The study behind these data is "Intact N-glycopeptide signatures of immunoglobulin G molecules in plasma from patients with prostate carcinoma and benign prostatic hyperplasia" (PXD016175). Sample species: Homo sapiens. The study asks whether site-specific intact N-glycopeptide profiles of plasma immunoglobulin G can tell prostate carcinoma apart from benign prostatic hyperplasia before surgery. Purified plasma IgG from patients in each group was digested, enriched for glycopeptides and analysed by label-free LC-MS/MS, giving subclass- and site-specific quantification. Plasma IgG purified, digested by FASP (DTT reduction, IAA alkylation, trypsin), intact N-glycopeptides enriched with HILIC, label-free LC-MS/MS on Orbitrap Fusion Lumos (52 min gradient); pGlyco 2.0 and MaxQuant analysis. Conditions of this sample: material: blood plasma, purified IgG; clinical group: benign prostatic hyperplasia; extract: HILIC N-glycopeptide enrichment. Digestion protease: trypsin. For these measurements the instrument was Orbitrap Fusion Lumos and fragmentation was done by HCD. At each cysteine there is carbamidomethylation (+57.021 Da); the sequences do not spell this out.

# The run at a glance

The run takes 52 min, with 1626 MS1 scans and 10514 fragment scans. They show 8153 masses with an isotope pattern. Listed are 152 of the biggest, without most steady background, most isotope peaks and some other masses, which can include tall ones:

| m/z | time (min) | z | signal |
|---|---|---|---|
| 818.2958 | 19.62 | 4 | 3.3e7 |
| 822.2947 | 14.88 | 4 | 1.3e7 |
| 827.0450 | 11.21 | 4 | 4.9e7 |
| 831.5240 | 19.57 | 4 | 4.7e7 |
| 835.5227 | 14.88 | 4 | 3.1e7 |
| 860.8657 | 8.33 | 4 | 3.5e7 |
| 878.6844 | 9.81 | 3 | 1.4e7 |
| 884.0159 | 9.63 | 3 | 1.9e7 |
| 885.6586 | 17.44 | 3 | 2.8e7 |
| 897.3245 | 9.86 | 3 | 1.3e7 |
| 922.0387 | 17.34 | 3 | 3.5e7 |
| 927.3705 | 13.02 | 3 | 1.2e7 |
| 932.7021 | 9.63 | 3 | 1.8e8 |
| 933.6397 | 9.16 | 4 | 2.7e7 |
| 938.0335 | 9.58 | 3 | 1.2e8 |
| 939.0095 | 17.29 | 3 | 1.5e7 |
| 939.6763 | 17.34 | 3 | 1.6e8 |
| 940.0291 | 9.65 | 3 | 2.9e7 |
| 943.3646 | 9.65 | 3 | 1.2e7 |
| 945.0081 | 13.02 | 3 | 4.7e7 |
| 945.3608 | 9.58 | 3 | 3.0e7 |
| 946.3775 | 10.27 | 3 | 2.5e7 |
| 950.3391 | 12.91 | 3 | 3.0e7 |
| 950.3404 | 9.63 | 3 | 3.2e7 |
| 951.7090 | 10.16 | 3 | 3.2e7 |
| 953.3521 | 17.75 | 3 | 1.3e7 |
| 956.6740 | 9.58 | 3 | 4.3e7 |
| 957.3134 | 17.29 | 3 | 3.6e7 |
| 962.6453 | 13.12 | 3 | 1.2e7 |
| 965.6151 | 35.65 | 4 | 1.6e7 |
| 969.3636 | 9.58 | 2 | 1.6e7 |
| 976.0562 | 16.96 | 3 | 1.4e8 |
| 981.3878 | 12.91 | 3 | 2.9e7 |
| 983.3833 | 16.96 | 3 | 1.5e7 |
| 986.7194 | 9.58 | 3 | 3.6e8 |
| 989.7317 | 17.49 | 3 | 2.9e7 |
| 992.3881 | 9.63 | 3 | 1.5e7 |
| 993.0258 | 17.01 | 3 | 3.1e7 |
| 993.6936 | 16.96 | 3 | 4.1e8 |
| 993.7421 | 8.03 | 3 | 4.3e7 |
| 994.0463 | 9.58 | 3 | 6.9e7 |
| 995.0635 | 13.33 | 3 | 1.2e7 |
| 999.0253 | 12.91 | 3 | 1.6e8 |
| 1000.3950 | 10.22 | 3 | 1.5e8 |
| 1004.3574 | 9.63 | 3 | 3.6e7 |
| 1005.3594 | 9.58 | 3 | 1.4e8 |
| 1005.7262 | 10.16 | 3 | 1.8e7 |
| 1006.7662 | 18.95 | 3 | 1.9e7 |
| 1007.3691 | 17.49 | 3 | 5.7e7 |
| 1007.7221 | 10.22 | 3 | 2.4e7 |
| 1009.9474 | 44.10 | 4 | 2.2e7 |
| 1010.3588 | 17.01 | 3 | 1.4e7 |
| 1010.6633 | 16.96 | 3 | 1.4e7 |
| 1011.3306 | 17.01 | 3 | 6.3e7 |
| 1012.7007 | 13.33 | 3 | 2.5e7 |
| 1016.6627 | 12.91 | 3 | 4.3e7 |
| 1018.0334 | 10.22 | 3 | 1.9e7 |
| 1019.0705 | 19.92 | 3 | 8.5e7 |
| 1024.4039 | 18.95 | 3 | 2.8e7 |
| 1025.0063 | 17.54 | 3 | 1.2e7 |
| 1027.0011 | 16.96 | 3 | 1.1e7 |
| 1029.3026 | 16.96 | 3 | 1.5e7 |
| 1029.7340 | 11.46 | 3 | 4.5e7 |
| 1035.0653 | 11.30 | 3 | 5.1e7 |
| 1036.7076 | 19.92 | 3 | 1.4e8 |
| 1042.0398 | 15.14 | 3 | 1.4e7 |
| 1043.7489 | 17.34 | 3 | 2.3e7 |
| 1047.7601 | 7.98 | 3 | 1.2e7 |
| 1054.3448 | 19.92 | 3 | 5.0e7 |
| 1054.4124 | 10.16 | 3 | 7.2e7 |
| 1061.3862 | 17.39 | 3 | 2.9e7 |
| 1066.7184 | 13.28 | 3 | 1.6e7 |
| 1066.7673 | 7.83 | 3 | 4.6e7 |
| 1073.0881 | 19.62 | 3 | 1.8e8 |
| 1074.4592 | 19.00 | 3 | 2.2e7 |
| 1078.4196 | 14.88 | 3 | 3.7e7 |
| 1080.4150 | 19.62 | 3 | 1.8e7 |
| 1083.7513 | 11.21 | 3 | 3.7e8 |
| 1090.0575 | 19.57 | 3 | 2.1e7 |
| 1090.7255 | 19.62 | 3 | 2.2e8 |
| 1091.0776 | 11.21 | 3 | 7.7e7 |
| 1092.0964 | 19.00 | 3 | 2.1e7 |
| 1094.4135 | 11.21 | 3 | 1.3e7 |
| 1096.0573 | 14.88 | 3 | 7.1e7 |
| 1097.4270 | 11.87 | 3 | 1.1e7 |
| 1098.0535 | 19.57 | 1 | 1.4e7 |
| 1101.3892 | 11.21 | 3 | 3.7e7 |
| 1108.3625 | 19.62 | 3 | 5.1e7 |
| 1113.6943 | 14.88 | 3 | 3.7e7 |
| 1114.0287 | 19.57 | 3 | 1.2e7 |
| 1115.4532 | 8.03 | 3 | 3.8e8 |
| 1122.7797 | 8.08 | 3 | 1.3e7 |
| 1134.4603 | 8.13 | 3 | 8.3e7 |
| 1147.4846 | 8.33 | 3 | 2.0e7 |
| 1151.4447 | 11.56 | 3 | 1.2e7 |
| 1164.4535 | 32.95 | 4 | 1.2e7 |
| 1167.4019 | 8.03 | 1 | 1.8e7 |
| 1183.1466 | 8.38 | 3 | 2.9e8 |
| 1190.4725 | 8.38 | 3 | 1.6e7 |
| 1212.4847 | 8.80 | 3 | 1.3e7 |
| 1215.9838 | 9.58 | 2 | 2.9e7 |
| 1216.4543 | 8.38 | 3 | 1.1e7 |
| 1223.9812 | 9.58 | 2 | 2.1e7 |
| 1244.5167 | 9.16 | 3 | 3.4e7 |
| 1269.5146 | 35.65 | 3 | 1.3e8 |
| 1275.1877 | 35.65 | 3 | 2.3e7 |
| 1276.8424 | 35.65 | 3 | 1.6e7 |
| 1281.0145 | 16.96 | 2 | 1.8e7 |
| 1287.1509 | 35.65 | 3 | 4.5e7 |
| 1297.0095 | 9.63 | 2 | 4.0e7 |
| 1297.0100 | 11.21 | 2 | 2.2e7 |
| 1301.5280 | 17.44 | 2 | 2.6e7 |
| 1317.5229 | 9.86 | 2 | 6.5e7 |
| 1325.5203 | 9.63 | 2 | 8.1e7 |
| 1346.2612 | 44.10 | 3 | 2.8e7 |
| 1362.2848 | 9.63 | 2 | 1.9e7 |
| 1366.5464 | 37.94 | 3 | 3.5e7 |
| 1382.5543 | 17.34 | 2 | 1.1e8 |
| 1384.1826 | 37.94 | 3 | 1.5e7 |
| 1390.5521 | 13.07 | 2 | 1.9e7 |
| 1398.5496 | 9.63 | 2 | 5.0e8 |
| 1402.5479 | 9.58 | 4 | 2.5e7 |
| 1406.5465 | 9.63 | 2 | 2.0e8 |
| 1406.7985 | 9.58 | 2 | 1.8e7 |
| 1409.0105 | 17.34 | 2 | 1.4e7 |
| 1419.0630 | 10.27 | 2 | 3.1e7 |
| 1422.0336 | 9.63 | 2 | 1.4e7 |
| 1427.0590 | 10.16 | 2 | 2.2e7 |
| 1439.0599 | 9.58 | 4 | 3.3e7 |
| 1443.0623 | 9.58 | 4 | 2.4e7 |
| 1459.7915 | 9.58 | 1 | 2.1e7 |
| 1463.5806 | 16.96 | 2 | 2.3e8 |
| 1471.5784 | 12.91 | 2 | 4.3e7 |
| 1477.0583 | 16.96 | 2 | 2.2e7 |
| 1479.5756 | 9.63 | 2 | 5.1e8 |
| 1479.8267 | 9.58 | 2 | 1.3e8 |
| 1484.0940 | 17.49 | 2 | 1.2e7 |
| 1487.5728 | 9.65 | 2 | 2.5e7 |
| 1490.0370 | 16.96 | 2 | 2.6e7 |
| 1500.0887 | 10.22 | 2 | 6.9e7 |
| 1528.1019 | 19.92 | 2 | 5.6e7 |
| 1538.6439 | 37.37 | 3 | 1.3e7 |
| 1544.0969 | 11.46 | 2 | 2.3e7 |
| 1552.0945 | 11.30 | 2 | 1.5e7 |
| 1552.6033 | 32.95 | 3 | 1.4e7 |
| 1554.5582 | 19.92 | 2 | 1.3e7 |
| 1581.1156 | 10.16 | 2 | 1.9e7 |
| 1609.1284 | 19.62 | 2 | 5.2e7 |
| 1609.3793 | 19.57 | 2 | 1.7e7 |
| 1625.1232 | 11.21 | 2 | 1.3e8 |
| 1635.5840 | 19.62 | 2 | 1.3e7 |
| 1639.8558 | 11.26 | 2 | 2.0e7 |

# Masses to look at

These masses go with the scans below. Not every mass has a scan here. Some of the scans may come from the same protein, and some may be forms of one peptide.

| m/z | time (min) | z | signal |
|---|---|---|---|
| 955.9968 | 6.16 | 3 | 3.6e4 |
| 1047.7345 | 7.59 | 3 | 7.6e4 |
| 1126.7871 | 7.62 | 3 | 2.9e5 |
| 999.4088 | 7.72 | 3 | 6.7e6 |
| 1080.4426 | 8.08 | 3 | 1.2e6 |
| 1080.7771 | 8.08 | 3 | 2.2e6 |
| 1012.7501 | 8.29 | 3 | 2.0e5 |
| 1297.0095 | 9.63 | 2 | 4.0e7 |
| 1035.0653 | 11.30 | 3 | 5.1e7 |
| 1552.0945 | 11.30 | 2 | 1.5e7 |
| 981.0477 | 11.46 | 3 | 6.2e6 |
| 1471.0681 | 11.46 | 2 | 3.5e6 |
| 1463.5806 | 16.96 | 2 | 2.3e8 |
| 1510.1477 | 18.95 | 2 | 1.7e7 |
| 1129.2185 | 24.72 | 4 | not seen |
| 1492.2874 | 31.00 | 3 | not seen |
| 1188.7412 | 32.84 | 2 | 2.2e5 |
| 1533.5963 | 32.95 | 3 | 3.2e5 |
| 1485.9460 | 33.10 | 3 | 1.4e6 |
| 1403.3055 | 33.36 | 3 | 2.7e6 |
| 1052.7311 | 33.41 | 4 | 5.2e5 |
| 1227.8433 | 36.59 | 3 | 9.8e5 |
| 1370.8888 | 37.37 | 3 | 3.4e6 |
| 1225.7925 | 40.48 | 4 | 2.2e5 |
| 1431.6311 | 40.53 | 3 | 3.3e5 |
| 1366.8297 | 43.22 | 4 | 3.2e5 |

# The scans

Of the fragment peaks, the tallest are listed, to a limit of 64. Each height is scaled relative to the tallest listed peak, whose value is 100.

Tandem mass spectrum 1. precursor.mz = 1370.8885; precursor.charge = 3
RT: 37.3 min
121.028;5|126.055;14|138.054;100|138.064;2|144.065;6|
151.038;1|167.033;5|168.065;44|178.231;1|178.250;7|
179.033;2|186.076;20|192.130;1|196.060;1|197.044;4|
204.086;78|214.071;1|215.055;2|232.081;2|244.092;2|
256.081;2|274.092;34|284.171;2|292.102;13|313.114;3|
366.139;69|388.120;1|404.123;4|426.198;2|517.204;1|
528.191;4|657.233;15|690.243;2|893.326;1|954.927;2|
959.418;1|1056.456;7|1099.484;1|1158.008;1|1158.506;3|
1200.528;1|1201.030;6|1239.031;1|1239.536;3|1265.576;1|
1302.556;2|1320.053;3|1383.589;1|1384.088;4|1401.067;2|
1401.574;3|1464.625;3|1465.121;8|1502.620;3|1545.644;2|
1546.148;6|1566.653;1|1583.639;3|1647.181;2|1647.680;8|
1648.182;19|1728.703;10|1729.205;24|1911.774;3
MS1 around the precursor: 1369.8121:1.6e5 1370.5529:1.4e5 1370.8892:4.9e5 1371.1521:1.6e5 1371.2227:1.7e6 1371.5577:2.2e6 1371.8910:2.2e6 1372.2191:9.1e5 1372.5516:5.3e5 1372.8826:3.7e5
Likeliest peptide: unidentified

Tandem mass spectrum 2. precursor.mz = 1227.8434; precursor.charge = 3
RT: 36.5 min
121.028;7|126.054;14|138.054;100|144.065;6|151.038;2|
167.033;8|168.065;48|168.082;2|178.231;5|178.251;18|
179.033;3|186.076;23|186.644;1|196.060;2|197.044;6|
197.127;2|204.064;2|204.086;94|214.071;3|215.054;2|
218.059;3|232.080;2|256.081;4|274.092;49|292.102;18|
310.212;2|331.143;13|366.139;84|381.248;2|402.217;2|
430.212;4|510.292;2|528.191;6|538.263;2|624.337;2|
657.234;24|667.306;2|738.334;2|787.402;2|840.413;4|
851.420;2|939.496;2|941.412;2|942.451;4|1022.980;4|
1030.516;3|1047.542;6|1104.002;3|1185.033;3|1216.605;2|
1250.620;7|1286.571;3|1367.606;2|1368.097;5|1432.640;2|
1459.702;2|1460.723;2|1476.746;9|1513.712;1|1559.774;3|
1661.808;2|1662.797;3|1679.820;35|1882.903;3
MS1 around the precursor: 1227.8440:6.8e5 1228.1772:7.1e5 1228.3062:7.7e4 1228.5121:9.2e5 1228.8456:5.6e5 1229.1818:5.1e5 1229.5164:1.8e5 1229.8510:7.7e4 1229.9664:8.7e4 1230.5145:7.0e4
Likeliest peptide: CGLVPVLAENYN[Glycan:HexNAc4Hex5NeuAc2]K
Estimated probability: 0.90
Source protein: Serotransferrin (TF, P02787)
Peak identities: [(138.054, "ox HexNAc fragment"), (144.065, "ox HexNAc fragment"), (168.065, "ox HexNAc-2H2O"), (186.076, "ox HexNAc-H2O"), (197.127, "internal-VP"), (204.086, "ox HexNAc"), (218.059, "b(2)"), (274.092, "ox NeuAc-H2O"), (292.102, "ox NeuAc"), (310.212, "internal-LVP"), (331.143, "b(3)"), (366.139, "ox HexHexNAc"), (381.248, "internal-PVLA"), (402.217, "a(4)"), (430.212, "b(4)"), (510.292, "internal-PVLAE"), (528.191, "ox Hex2HexNAc"), (538.263, "y(4)"), (624.337, "internal-PVLAEN"), (657.234, "ox HexHexNAcNeuAc"), (667.306, "y(5)"), (738.334, "y(6)"), (840.413, "Y1++"), (851.420, "y(7)"), (939.496, "b(9)"), (1022.980, "Y3++"), (1030.516, "y(9)-NH3"), (1047.542, "y(9)"), (1104.002, "Y4++"), (1185.033, "Y5++"), (1216.605, "b(11)"), (1476.746, "Y0"), (1679.820, "Y1"), (1882.903, "Y2")]

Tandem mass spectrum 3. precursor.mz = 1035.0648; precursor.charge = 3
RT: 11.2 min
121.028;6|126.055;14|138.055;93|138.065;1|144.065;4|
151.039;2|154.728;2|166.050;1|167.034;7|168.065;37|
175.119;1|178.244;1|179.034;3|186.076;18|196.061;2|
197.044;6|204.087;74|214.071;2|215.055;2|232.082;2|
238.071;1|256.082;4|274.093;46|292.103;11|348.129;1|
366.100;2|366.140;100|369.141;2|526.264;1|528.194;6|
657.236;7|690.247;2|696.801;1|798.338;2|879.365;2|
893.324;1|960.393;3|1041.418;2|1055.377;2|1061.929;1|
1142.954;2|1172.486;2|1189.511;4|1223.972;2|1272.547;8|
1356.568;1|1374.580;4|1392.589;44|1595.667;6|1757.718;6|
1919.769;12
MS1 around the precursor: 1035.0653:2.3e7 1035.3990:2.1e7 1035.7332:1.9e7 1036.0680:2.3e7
Likeliest peptide: EEQYN[Glycan:HexNAc4Hex5NeuAc1]STYR
Estimated probability: 0.90
Source protein: Immunoglobulin gamma-1 heavy chain (P0DOX5) (or a close relative)
Peak identities: [(138.055, "ox HexNAc fragment"), (144.065, "ox HexNAc fragment"), (168.065, "ox HexNAc-2H2O"), (175.119, "y(1)"), (186.076, "ox HexNAc-H2O"), (204.087, "ox HexNAc"), (274.093, "ox NeuAc-H2O"), (292.103, "ox NeuAc"), (366.140, "ox HexHexNAc"), (369.141, "b(3)-H2O"), (526.264, "y(4)"), (528.194, "ox Hex2HexNAc"), (657.236, "ox HexHexNAcNeuAc"), (696.801, "Y1++"), (798.338, "Y2++"), (879.365, "Y3++"), (960.393, "Y4++"), (1041.418, "Y5++"), (1189.511, "Y0"), (1392.589, "Y1"), (1595.667, "Y2"), (1757.718, "Y3"), (1919.769, "Y4")]

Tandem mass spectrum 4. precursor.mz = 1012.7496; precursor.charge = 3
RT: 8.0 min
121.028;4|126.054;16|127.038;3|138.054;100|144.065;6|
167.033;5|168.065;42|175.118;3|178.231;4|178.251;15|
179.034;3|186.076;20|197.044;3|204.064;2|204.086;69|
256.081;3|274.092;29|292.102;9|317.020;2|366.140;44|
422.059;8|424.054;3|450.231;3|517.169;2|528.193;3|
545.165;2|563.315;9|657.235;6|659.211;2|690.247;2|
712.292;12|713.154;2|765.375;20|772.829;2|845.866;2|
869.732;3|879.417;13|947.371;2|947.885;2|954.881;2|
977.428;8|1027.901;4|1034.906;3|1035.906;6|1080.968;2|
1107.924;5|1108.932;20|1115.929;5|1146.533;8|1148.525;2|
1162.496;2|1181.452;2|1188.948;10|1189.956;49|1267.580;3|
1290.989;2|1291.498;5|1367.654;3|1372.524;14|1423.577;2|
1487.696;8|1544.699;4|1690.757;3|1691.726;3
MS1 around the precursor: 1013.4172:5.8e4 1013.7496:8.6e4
Likeliest peptide: unassigned

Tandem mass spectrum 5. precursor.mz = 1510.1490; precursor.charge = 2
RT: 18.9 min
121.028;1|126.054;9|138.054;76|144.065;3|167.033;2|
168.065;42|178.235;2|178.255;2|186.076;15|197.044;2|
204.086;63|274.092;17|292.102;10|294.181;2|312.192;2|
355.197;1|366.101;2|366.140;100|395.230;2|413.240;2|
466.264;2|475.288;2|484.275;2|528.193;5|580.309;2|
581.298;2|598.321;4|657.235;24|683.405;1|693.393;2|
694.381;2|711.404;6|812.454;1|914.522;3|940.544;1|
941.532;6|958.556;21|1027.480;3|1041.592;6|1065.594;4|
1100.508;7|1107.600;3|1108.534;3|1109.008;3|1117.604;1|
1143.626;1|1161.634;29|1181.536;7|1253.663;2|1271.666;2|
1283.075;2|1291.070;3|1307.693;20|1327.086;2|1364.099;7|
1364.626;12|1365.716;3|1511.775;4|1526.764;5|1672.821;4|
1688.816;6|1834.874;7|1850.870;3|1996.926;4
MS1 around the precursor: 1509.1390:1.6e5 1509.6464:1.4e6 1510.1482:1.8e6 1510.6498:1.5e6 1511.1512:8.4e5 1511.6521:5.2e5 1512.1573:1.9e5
Likeliest peptide: TPLTAN[Glycan:HexNAc4Hex5Fuc1NeuAc1]ITK at M+1
Estimated probability: 0.90
Source protein: Immunoglobulin alpha-2 heavy chain (P0DOX2) (or a close relative)
Peak identities: [(138.054, "ox HexNAc fragment"), (144.065, "ox HexNAc fragment"), (168.065, "ox HexNAc-2H2O"), (186.076, "ox HexNAc-H2O"), (204.086, "ox HexNAc"), (274.092, "ox NeuAc-H2O"), (292.102, "ox NeuAc"), (294.181, "b(3)-H2O"), (312.192, "b(3)"), (366.140, "ox HexHexNAc"), (395.230, "b(4)-H2O"), (413.240, "b(4)"), (466.264, "b(5)-H2O"), (475.288, "y(4)"), (484.275, "b(5)"), (528.193, "ox Hex2HexNAc"), (580.309, "b(6)-H2O"), (581.298, "b(6)-NH3"), (598.321, "b(6)"), (657.235, "ox HexHexNAcNeuAc"), (683.405, "a(7)"), (693.393, "b(7)-H2O"), (694.381, "b(7)-NH3"), (711.404, "b(7)"), (812.454, "b(8)"), (958.556, "Y0"), (1161.634, "Y1"), (1307.693, "Y1+Fuc"), (1526.764, "Y3"), (1688.816, "Y4"), (1850.870, "Y5")]

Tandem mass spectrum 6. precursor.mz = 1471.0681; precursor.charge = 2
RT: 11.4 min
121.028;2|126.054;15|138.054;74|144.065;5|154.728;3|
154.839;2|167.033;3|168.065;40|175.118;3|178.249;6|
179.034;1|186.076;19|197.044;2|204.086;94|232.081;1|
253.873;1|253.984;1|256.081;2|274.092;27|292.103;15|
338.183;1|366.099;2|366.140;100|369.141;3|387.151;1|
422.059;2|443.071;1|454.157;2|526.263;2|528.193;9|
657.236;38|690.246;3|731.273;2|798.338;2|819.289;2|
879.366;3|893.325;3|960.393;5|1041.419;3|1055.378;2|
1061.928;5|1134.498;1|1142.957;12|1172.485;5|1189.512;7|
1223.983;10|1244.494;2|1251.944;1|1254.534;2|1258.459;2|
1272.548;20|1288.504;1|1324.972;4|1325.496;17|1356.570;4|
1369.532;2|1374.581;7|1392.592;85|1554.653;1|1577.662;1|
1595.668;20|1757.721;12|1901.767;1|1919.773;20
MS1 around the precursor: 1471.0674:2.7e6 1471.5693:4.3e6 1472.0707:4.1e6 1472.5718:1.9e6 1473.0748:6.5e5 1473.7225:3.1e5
Likeliest peptide: EEQYN[Glycan:HexNAc4Hex4NeuAc1]STYR
Estimated probability: 0.90
Source protein: Immunoglobulin gamma-1 heavy chain (P0DOX5) (or a close relative)
Peak identities: [(138.054, "ox HexNAc fragment"), (144.065, "ox HexNAc fragment"), (168.065, "ox HexNAc-2H2O"), (175.118, "y(1)"), (186.076, "ox HexNAc-H2O"), (204.086, "ox HexNAc"), (274.092, "ox NeuAc-H2O"), (292.103, "ox NeuAc"), (338.183, "y(2)"), (366.140, "ox HexHexNAc"), (369.141, "b(3)-H2O"), (387.151, "b(3)"), (526.263, "y(4)"), (528.193, "ox Hex2HexNAc"), (657.236, "ox HexHexNAcNeuAc"), (798.338, "Y2++"), (879.366, "Y3++"), (960.393, "Y4++"), (1041.419, "Y5++"), (1189.512, "Y0"), (1392.592, "Y1"), (1595.668, "Y2"), (1757.721, "Y3"), (1919.773, "Y4")]

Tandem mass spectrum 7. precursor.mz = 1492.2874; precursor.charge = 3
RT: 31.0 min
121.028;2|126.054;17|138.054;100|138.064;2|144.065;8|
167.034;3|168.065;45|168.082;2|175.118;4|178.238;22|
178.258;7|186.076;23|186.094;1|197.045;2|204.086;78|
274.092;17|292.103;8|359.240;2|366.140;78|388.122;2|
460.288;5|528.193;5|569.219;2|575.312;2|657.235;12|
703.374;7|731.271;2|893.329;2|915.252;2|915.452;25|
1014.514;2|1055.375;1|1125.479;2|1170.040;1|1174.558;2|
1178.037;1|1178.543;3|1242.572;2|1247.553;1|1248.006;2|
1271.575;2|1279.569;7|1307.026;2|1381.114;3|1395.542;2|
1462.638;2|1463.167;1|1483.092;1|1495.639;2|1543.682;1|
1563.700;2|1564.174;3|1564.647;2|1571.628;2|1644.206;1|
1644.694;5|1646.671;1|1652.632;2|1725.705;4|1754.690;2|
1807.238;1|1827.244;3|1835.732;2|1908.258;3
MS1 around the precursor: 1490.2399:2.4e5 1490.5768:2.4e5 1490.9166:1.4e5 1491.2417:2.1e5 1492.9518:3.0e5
Likeliest peptide: GLTFQQNASSM[Oxidation]CVPDQDTAIR, glycosylated (about 2118 Da of glycan, composition uncertain), taking the precursor as the M+2 isotope peak
Estimated probability: 0.90
Source protein: Immunoglobulin heavy constant mu (IGHM, P01871) (or a close relative)
Peak identities: [(138.054, "ox HexNAc fragment"), (144.065, "ox HexNAc fragment"), (168.065, "ox HexNAc-2H2O"), (175.118, "y(1)"), (186.076, "ox HexNAc-H2O"), (204.086, "ox HexNAc"), (359.240, "y(3)"), (366.140, "ox HexHexNAc"), (460.288, "y(4)"), (528.193, "ox Hex2HexNAc"), (575.312, "y(5)"), (703.374, "y(6)"), (915.452, "y(8)"), (1014.514, "y(9)"), (1174.558, "y(10)"), (1178.037, "Y0++"), (1178.543, "Y0++ isotope"), (1279.569, "Y1++"), (1381.114, "Y2++"), (1495.639, "y(13)")]

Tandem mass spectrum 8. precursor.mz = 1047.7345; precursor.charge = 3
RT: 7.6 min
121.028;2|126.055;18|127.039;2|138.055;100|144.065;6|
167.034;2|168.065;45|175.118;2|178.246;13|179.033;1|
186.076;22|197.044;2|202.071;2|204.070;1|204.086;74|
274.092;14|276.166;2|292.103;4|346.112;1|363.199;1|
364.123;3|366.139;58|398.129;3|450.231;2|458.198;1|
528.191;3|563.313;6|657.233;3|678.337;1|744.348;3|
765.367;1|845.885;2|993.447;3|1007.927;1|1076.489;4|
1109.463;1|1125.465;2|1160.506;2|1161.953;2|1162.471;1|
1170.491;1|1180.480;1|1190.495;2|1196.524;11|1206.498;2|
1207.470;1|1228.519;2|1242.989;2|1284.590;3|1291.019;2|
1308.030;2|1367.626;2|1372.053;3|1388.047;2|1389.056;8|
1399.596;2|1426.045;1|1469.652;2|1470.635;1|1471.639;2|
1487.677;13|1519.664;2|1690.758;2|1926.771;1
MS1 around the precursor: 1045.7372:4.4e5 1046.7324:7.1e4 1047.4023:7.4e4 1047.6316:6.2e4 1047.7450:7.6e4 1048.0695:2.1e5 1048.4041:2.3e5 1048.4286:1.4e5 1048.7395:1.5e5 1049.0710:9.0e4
Likeliest peptide: NNSDISSTR with an N-glycan of about 2148 Da, composition not settled
Estimated probability: 0.90
Source protein: Immunoglobulin heavy constant mu (IGHM, P01871)
Peak identities: [(138.055, "ox HexNAc fragment"), (144.065, "ox HexNAc fragment"), (168.065, "ox HexNAc-2H2O"), (175.118, "y(1)"), (186.076, "ox HexNAc-H2O"), (204.086, "ox HexNAc"), (274.092, "ox NeuAc-H2O"), (276.166, "y(2)"), (292.103, "ox NeuAc"), (363.199, "y(3)"), (366.139, "ox HexHexNAc"), (450.231, "y(4)"), (528.191, "ox Hex2HexNAc"), (563.313, "y(5)"), (657.233, "ox HexHexNAcNeuAc"), (678.337, "y(6)"), (765.367, "y(7)"), (993.447, "Y0"), (1196.524, "Y1"), (1399.596, "Y2")]

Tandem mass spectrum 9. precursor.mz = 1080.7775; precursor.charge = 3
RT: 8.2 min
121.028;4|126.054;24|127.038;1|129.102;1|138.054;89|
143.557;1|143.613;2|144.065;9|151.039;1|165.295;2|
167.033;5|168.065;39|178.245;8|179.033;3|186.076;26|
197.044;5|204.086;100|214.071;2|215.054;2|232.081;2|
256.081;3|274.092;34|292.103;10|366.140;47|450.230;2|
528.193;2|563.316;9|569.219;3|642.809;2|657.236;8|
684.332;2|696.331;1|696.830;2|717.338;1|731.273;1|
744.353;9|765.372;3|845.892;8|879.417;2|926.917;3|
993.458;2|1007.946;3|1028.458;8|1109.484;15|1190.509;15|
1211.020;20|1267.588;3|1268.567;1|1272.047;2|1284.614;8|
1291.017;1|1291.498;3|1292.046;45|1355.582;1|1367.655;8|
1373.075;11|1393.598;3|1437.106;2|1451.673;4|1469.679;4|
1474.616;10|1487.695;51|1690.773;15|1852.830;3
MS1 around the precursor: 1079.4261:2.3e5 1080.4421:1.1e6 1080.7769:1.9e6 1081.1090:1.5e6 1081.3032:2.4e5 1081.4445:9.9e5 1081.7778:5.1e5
Likeliest peptide: YKN[Glycan:HexNAc5Hex4NeuAc1]NSDISSTR at M+1
Estimated probability: 0.90
Source protein: Immunoglobulin heavy constant mu (IGHM, P01871)
Peak identities: [(138.054, "ox HexNAc fragment"), (144.065, "ox HexNAc fragment"), (168.065, "ox HexNAc-2H2O"), (186.076, "ox HexNAc-H2O"), (204.086, "ox HexNAc"), (274.092, "ox NeuAc-H2O"), (292.103, "ox NeuAc"), (366.140, "ox HexHexNAc"), (450.230, "y(4)"), (528.193, "ox Hex2HexNAc"), (563.316, "y(5)"), (642.809, "Y0++"), (657.236, "ox HexHexNAcNeuAc"), (744.353, "Y1++"), (765.372, "y(7)"), (845.892, "Y2++"), (879.417, "y(8)"), (926.917, "Y3++"), (993.458, "y(9)"), (1007.946, "Y4++"), (1284.614, "Y0"), (1487.695, "Y1"), (1690.773, "Y2"), (1852.830, "Y3")]

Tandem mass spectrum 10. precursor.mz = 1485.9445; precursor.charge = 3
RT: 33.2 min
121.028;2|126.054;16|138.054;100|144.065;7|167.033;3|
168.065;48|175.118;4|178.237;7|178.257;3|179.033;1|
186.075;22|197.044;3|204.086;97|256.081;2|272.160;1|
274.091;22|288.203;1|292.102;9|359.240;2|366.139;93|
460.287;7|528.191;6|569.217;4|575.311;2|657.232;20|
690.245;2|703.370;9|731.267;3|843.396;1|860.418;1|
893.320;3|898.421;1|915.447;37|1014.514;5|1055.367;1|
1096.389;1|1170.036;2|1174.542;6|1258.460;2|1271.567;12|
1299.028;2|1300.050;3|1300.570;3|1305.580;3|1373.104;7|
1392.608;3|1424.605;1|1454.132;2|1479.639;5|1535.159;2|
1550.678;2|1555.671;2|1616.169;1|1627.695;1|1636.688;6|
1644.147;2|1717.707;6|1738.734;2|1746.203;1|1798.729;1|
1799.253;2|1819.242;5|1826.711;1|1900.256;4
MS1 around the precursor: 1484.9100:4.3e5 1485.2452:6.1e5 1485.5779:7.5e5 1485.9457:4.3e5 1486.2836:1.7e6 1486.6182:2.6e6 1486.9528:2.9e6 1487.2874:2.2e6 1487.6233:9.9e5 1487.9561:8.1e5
Likeliest peptide: GLTFQQN[Glycan:HexNAc5Hex5NeuAc1]ASSMCVPDQDTAIR
Estimated probability: 0.90
Source protein: Immunoglobulin heavy constant mu (IGHM, P01871) (or a close relative)
Peak identities: [(138.054, "ox HexNAc fragment"), (144.065, "ox HexNAc fragment"), (168.065, "ox HexNAc-2H2O"), (175.118, "y(1)"), (186.075, "ox HexNAc-H2O"), (204.086, "ox HexNAc"), (272.160, "b(3)"), (274.091, "ox NeuAc-H2O"), (288.203, "y(2)"), (292.102, "ox NeuAc"), (359.240, "y(3)"), (366.139, "ox HexHexNAc"), (460.287, "y(4)"), (528.191, "ox Hex2HexNAc"), (575.311, "y(5)"), (657.232, "ox HexHexNAcNeuAc"), (703.370, "y(6)"), (843.396, "b(8)-NH3"), (860.418, "b(8)"), (898.421, "y(8)-NH3"), (915.447, "y(8)"), (1014.514, "y(9)"), (1170.036, "Y0++"), (1174.542, "y(10)"), (1271.567, "Y1++"), (1305.580, "y(11)"), (1373.104, "Y2++"), (1392.608, "y(12)"), (1424.605, "b(13)"), (1454.132, "Y3++"), (1479.639, "y(13)"), (1535.159, "Y4++"), (1550.678, "y(14)"), (1616.169, "Y5++"), (1636.688, "b(15)")]

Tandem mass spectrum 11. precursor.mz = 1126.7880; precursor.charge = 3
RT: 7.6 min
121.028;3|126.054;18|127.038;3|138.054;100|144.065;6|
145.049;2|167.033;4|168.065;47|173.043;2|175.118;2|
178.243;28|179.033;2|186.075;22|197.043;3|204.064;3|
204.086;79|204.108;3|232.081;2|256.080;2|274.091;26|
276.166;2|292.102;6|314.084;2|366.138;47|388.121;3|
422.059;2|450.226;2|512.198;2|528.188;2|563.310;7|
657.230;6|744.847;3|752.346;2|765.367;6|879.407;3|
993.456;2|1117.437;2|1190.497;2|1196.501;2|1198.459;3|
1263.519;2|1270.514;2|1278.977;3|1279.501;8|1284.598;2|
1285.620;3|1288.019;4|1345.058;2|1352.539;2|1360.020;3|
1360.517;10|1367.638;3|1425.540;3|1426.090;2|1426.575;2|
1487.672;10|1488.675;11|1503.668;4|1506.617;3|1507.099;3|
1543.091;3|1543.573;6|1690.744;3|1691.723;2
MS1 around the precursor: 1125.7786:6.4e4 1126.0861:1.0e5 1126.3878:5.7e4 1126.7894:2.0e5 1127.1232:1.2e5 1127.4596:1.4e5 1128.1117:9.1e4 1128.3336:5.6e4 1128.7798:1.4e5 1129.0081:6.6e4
Likeliest peptide: YKNNSDISSTR carrying about 2093 Da of N-glycan of unsettled composition, taking the precursor as the M+1 isotope peak
Estimated probability: 0.90
Source protein: Immunoglobulin heavy constant mu (IGHM, P01871)
Peak identities: [(138.054, "ox HexNAc fragment"), (144.065, "ox HexNAc fragment"), (168.065, "ox HexNAc-2H2O"), (175.118, "y(1)"), (186.075, "ox HexNAc-H2O"), (204.086, "ox HexNAc"), (276.166, "y(2)"), (366.138, "ox HexHexNAc"), (450.226, "y(4)"), (512.198, "ox HexHexNAcFuc"), (528.188, "ox Hex2HexNAc"), (563.310, "y(5)"), (765.367, "y(7)"), (879.407, "y(8)"), (993.456, "y(9)"), (1284.598, "Y0"), (1487.672, "Y1"), (1488.675, "Y1 isotope"), (1690.744, "Y2")]

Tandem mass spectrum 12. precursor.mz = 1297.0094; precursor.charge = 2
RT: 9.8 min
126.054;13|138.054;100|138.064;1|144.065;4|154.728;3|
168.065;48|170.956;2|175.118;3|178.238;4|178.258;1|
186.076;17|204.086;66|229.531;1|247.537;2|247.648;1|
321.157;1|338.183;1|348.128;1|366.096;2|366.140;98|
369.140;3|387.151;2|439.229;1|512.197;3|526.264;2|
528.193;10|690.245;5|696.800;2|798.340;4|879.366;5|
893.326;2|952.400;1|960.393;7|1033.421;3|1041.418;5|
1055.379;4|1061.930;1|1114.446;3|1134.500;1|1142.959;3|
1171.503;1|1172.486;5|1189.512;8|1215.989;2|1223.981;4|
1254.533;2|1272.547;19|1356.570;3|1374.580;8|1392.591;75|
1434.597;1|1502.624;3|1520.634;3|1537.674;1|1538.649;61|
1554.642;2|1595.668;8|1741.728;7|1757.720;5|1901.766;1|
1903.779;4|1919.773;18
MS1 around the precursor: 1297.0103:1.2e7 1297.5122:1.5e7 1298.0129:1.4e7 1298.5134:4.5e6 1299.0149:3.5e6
Likeliest peptide: EEQYN[Glycan:HexNAc3Hex4Fuc1]STYR
Estimated probability: 0.90
Source protein: Immunoglobulin gamma-1 heavy chain (P0DOX5) (or a close relative)
Peak identities: [(138.054, "ox HexNAc fragment"), (144.065, "ox HexNAc fragment"), (168.065, "ox HexNAc-2H2O"), (175.118, "y(1)"), (186.076, "ox HexNAc-H2O"), (204.086, "ox HexNAc"), (321.157, "y(2)-NH3"), (338.183, "y(2)"), (366.140, "ox HexHexNAc"), (369.140, "b(3)-H2O"), (387.151, "b(3)"), (439.229, "y(3)"), (512.197, "ox HexHexNAcFuc"), (526.264, "y(4)"), (528.193, "ox Hex2HexNAc"), (696.800, "Y1++"), (798.340, "Y2++"), (879.366, "Y3++"), (960.393, "Y4++"), (1041.418, "Y5++"), (1189.512, "Y0"), (1392.591, "Y1"), (1538.649, "Y1+Fuc"), (1595.668, "Y2"), (1741.728, "Y2+Fuc"), (1757.720, "Y3"), (1919.773, "Y4")]

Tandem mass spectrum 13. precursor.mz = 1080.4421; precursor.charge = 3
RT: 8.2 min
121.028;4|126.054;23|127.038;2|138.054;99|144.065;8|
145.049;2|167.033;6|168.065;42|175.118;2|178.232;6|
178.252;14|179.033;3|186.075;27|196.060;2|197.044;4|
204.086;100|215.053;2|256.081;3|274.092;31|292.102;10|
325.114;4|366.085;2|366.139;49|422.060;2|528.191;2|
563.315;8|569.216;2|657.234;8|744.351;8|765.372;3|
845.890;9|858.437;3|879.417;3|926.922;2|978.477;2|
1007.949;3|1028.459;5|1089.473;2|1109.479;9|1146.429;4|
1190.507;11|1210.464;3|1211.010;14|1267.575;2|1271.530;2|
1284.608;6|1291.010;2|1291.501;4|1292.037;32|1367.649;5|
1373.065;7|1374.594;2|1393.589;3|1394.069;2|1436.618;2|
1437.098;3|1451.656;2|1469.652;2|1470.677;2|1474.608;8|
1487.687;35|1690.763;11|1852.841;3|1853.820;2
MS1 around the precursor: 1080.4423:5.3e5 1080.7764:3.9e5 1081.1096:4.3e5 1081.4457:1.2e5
Likeliest peptide: YKN[Glycan:HexNAc5Hex4NeuAc1]NSDISSTR
Estimated probability: 0.90
Source protein: Immunoglobulin heavy constant mu (IGHM, P01871)
Peak identities: [(138.054, "ox HexNAc fragment"), (144.065, "ox HexNAc fragment"), (168.065, "ox HexNAc-2H2O"), (175.118, "y(1)"), (186.075, "ox HexNAc-H2O"), (204.086, "ox HexNAc"), (274.092, "ox NeuAc-H2O"), (292.102, "ox NeuAc"), (366.139, "ox HexHexNAc"), (528.191, "ox Hex2HexNAc"), (563.315, "y(5)"), (657.234, "ox HexHexNAcNeuAc"), (744.351, "Y1++"), (765.372, "y(7)"), (845.890, "Y2++"), (879.417, "y(8)"), (926.922, "Y3++"), (1007.949, "Y4++"), (1284.608, "Y0"), (1487.687, "Y1"), (1690.763, "Y2"), (1852.841, "Y3")]

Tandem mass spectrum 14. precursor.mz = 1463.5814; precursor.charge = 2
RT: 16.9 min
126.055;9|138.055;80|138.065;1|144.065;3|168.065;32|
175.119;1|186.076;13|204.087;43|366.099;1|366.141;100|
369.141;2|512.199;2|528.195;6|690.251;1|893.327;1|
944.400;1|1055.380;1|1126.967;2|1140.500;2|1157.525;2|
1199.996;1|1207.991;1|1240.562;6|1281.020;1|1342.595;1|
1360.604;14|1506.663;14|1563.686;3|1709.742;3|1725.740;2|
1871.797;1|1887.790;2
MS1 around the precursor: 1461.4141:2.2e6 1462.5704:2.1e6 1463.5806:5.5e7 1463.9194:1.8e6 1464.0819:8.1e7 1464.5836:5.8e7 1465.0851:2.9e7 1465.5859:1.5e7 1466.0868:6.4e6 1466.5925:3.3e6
Likeliest peptide: no confident match

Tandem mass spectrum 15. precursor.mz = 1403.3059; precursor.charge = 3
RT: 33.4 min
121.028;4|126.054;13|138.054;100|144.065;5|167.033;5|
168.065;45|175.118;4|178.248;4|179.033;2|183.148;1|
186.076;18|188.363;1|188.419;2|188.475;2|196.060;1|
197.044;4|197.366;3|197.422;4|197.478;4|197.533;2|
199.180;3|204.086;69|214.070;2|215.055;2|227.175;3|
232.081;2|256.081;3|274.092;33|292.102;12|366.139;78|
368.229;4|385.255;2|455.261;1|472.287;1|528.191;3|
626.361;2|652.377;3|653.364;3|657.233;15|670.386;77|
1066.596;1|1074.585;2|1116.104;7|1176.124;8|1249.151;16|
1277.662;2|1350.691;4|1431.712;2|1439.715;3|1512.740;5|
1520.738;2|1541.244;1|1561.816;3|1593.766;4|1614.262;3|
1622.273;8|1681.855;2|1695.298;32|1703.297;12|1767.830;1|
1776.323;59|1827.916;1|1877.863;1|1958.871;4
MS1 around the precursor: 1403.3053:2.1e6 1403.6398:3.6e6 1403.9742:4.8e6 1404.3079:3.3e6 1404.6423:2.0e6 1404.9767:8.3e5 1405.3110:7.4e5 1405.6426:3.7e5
Likeliest peptide: IIVPLNNREN[Glycan:HexNAc4Hex5Fuc1NeuAc1]ISDPTSPLR
Estimated probability: 0.90
Source protein: Immunoglobulin J chain (JCHAIN, P01591)
Peak identities: [(138.054, "ox HexNAc fragment"), (144.065, "ox HexNAc fragment"), (168.065, "ox HexNAc-2H2O"), (175.118, "y(1)"), (186.076, "ox HexNAc-H2O"), (199.180, "a(2)"), (204.086, "ox HexNAc"), (227.175, "b(2)"), (274.092, "ox NeuAc-H2O"), (292.102, "ox NeuAc"), (366.139, "ox HexHexNAc"), (368.229, "y(3)-NH3"), (385.255, "y(3)"), (455.261, "y(4)-NH3"), (472.287, "y(4)"), (528.191, "ox Hex2HexNAc"), (652.377, "y(6)-H2O"), (653.364, "y(6)-NH3"), (657.233, "ox HexHexNAcNeuAc"), (670.386, "y(6)"), (1074.585, "Y0++"), (1176.124, "Y1++"), (1249.151, "Y1+Fuc++"), (1277.662, "Y2++"), (1350.691, "Y2+Fuc++"), (1439.715, "Y4++"), (1520.738, "Y5++")]

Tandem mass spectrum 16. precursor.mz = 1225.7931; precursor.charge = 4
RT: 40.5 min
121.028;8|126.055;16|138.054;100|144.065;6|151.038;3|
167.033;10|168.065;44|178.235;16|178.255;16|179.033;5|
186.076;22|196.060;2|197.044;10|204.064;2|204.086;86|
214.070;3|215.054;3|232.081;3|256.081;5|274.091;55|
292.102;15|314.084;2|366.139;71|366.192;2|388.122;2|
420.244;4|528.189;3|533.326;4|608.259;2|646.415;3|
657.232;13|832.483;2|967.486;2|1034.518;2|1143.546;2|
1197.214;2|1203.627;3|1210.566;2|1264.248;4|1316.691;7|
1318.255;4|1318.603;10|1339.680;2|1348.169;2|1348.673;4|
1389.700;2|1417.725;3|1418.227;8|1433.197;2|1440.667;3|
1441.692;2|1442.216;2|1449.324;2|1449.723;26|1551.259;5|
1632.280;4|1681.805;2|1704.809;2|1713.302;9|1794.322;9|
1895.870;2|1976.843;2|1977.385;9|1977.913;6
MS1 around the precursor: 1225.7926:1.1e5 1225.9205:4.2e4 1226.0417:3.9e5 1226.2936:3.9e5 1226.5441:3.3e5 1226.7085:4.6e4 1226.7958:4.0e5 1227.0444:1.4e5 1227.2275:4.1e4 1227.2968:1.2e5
Likeliest peptide: M[Oxidation]VSHHN[Glycan:HexNAc4Hex5NeuAc2]LTTGATLINEQWLLTTAK
Estimated probability: 0.90
Source protein: Haptoglobin (HP, P00738) (or a close relative)
Peak identities: [(138.054, "ox HexNAc fragment"), (144.065, "ox HexNAc fragment"), (168.065, "ox HexNAc-2H2O"), (186.076, "ox HexNAc-H2O"), (204.086, "ox HexNAc"), (274.091, "ox NeuAc-H2O"), (292.102, "ox NeuAc"), (366.139, "ox HexHexNAc"), (420.244, "y(4)"), (528.189, "ox Hex2HexNAc"), (533.326, "y(5)"), (608.259, "b(5)"), (646.415, "y(6)"), (657.232, "ox HexHexNAcNeuAc"), (832.483, "y(7)"), (1034.518, "Y2+++"), (1203.627, "y(10)"), (1449.723, "Y1++"), (1551.259, "Y2++"), (1632.280, "Y3++"), (1713.302, "Y4++"), (1794.322, "Y5++")]

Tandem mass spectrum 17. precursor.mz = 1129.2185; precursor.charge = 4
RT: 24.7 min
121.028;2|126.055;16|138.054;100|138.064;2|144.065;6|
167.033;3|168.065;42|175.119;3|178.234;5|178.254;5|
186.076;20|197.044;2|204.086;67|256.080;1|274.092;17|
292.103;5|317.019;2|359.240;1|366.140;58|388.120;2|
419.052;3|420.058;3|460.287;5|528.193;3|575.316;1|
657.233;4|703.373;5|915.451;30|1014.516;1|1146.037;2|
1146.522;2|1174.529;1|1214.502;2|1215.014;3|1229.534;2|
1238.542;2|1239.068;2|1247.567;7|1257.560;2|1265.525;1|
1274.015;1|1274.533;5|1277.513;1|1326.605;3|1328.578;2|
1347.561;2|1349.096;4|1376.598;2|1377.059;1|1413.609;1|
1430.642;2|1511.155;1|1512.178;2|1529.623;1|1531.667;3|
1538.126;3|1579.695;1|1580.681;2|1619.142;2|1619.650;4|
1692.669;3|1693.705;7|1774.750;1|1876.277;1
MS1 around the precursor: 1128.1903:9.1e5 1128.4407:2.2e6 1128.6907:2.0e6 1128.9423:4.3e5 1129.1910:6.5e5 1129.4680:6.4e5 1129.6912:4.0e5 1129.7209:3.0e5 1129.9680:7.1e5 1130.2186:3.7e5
Likeliest peptide: no peptide assigned

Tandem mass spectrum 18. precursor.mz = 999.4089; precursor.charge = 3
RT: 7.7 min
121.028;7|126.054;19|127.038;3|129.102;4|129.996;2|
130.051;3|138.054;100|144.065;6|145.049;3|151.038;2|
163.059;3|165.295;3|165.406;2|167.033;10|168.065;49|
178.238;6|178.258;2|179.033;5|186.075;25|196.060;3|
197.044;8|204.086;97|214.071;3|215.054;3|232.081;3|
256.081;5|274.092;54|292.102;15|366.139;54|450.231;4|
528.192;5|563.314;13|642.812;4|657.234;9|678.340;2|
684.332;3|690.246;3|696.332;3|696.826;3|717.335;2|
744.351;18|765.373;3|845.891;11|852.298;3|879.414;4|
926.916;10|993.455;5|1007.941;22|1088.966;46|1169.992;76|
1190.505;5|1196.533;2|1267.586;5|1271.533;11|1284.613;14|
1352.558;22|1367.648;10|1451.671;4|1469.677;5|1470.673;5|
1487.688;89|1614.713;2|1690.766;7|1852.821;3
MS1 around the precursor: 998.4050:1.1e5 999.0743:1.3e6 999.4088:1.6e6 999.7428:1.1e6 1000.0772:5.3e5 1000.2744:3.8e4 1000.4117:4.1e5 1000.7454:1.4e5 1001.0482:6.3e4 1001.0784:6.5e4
Likeliest peptide: YKN[Glycan:HexNAc3Hex5NeuAc1]NSDISSTR at M+1
Estimated probability: 0.90
Source protein: Immunoglobulin heavy constant mu (IGHM, P01871)
Peak identities: [(138.054, "ox HexNAc fragment"), (144.065, "ox HexNAc fragment"), (168.065, "ox HexNAc-2H2O"), (186.075, "ox HexNAc-H2O"), (204.086, "ox HexNAc"), (274.092, "ox NeuAc-H2O"), (292.102, "ox NeuAc"), (366.139, "ox HexHexNAc"), (450.231, "y(4)"), (528.192, "ox Hex2HexNAc"), (563.314, "y(5)"), (642.812, "Y0++"), (657.234, "ox HexHexNAcNeuAc"), (678.340, "y(6)"), (744.351, "Y1++"), (765.373, "y(7)"), (845.891, "Y2++"), (879.414, "y(8)"), (926.916, "Y3++"), (993.455, "y(9)"), (1007.941, "Y4++"), (1088.966, "Y5++"), (1284.613, "Y0"), (1487.688, "Y1"), (1690.766, "Y2"), (1852.821, "Y3")]

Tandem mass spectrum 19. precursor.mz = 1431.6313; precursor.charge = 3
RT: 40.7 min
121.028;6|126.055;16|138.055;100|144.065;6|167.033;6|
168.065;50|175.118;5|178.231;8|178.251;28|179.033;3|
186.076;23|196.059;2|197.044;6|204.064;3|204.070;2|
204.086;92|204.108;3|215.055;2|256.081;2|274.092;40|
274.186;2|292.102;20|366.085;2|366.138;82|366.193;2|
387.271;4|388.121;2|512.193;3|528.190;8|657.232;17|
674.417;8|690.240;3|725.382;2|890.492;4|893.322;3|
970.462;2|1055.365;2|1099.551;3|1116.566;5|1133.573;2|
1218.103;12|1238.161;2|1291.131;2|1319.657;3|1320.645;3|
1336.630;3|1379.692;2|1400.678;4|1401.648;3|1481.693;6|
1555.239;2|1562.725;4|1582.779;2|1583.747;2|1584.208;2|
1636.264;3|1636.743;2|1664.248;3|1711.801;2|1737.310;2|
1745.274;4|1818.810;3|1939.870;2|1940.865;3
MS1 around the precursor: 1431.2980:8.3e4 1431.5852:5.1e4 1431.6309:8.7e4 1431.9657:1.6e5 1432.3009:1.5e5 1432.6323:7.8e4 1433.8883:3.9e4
Likeliest peptide: LDAPTNLQFVN[Glycan:HexNAc4Hex5Fuc1NeuAc1]ETDSTVLVR at M+1
Estimated probability: 0.90
Source protein: Fibronectin (FN1, P02751)
Peak identities: [(138.055, "ox HexNAc fragment"), (144.065, "ox HexNAc fragment"), (168.065, "ox HexNAc-2H2O"), (175.118, "y(1)"), (186.076, "ox HexNAc-H2O"), (204.086, "ox HexNAc"), (274.092, "ox NeuAc-H2O"), (274.186, "y(2)"), (292.102, "ox NeuAc"), (366.138, "ox HexHexNAc"), (387.271, "y(3)"), (512.193, "ox HexHexNAcFuc"), (528.190, "ox Hex2HexNAc"), (657.232, "ox HexHexNAcNeuAc"), (674.417, "y(6)"), (725.382, "b(7)"), (890.492, "y(8)"), (1133.573, "y(10)"), (1319.657, "Y2++"), (1400.678, "Y3++"), (1481.693, "Y4++"), (1562.725, "Y5++")]

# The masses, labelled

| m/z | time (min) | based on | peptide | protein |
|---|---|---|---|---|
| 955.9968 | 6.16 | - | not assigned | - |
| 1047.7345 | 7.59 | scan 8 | NNSDISSTR plus an N-glycan near 2148 Da; its composition is open | IGHM |
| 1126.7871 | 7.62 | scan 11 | YKNNSDISSTR carrying about 2093 Da of N-glycan of unsettled composition, taking the precursor as the M+1 isotope peak | IGHM |
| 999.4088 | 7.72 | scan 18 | YKN[Glycan:HexNAc3Hex5NeuAc1]NSDISSTR at M+1 | IGHM |
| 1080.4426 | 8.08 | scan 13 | YKN[Glycan:HexNAc5Hex4NeuAc1]NSDISSTR | IGHM |
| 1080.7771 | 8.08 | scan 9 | YKN[Glycan:HexNAc5Hex4NeuAc1]NSDISSTR at M+1 | IGHM |
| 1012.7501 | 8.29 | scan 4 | not assigned | - |
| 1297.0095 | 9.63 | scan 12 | EEQYN[Glycan:HexNAc3Hex4Fuc1]STYR | Immunoglobulin gamma-1 heavy chain (P0DOX5) (or a close relative) |
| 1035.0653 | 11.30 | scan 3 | EEQYN[Glycan:HexNAc4Hex5NeuAc1]STYR | Immunoglobulin gamma-1 heavy chain (P0DOX5) (or a close relative) |
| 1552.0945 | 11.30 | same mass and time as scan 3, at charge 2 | EEQYN[Glycan:HexNAc4Hex5NeuAc1]STYR | Immunoglobulin gamma-1 heavy chain (P0DOX5) (or a close relative) |
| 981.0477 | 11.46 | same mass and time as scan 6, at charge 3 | EEQYN[Glycan:HexNAc4Hex4NeuAc1]STYR | Immunoglobulin gamma-1 heavy chain (P0DOX5) (or a close relative) |
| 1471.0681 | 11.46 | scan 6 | EEQYN[Glycan:HexNAc4Hex4NeuAc1]STYR | Immunoglobulin gamma-1 heavy chain (P0DOX5) (or a close relative) |
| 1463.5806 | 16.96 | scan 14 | not assigned | - |
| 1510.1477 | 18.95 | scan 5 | TPLTAN[Glycan:HexNAc4Hex5Fuc1NeuAc1]ITK at M+1 | Immunoglobulin alpha-2 heavy chain (P0DOX2) (or a close relative) |
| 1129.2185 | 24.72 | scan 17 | not assigned | - |
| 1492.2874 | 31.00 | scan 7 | GLTFQQNASSM[Oxidation]CVPDQDTAIR, glycosylated (about 2118 Da of glycan, composition uncertain), taking the precursor as the M+2 isotope peak | IGHM (or a close relative) |
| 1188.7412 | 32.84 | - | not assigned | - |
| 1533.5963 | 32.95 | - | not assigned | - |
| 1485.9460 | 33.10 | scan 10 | GLTFQQN[Glycan:HexNAc5Hex5NeuAc1]ASSMCVPDQDTAIR | IGHM (or a close relative) |
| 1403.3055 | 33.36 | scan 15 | IIVPLNNREN[Glycan:HexNAc4Hex5Fuc1NeuAc1]ISDPTSPLR | JCHAIN |
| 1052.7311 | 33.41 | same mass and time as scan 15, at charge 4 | IIVPLNNREN[Glycan:HexNAc4Hex5Fuc1NeuAc1]ISDPTSPLR | JCHAIN |
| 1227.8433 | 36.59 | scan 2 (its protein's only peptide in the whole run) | CGLVPVLAENYN[Glycan:HexNAc4Hex5NeuAc2]K | TF (rests on one peptide) |
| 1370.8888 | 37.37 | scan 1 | not assigned | - |
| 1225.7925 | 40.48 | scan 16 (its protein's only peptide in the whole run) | M[Oxidation]VSHHN[Glycan:HexNAc4Hex5NeuAc2]LTTGATLINEQWLLTTAK | HP (or a close relative) (rests on one peptide) |
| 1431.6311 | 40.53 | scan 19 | LDAPTNLQFVN[Glycan:HexNAc4Hex5Fuc1NeuAc1]ETDSTVLVR at M+1 | FN1 |
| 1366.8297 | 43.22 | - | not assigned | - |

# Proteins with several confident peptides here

- Scans 7, 8, 9, 10, 11, 13 and 18: 3 peptides of Immunoglobulin heavy constant mu (IGHM, P01871). These scans cover residues 44-54 and 203-223 of its 474 residues. 1 of the peptides could also come from a close relative.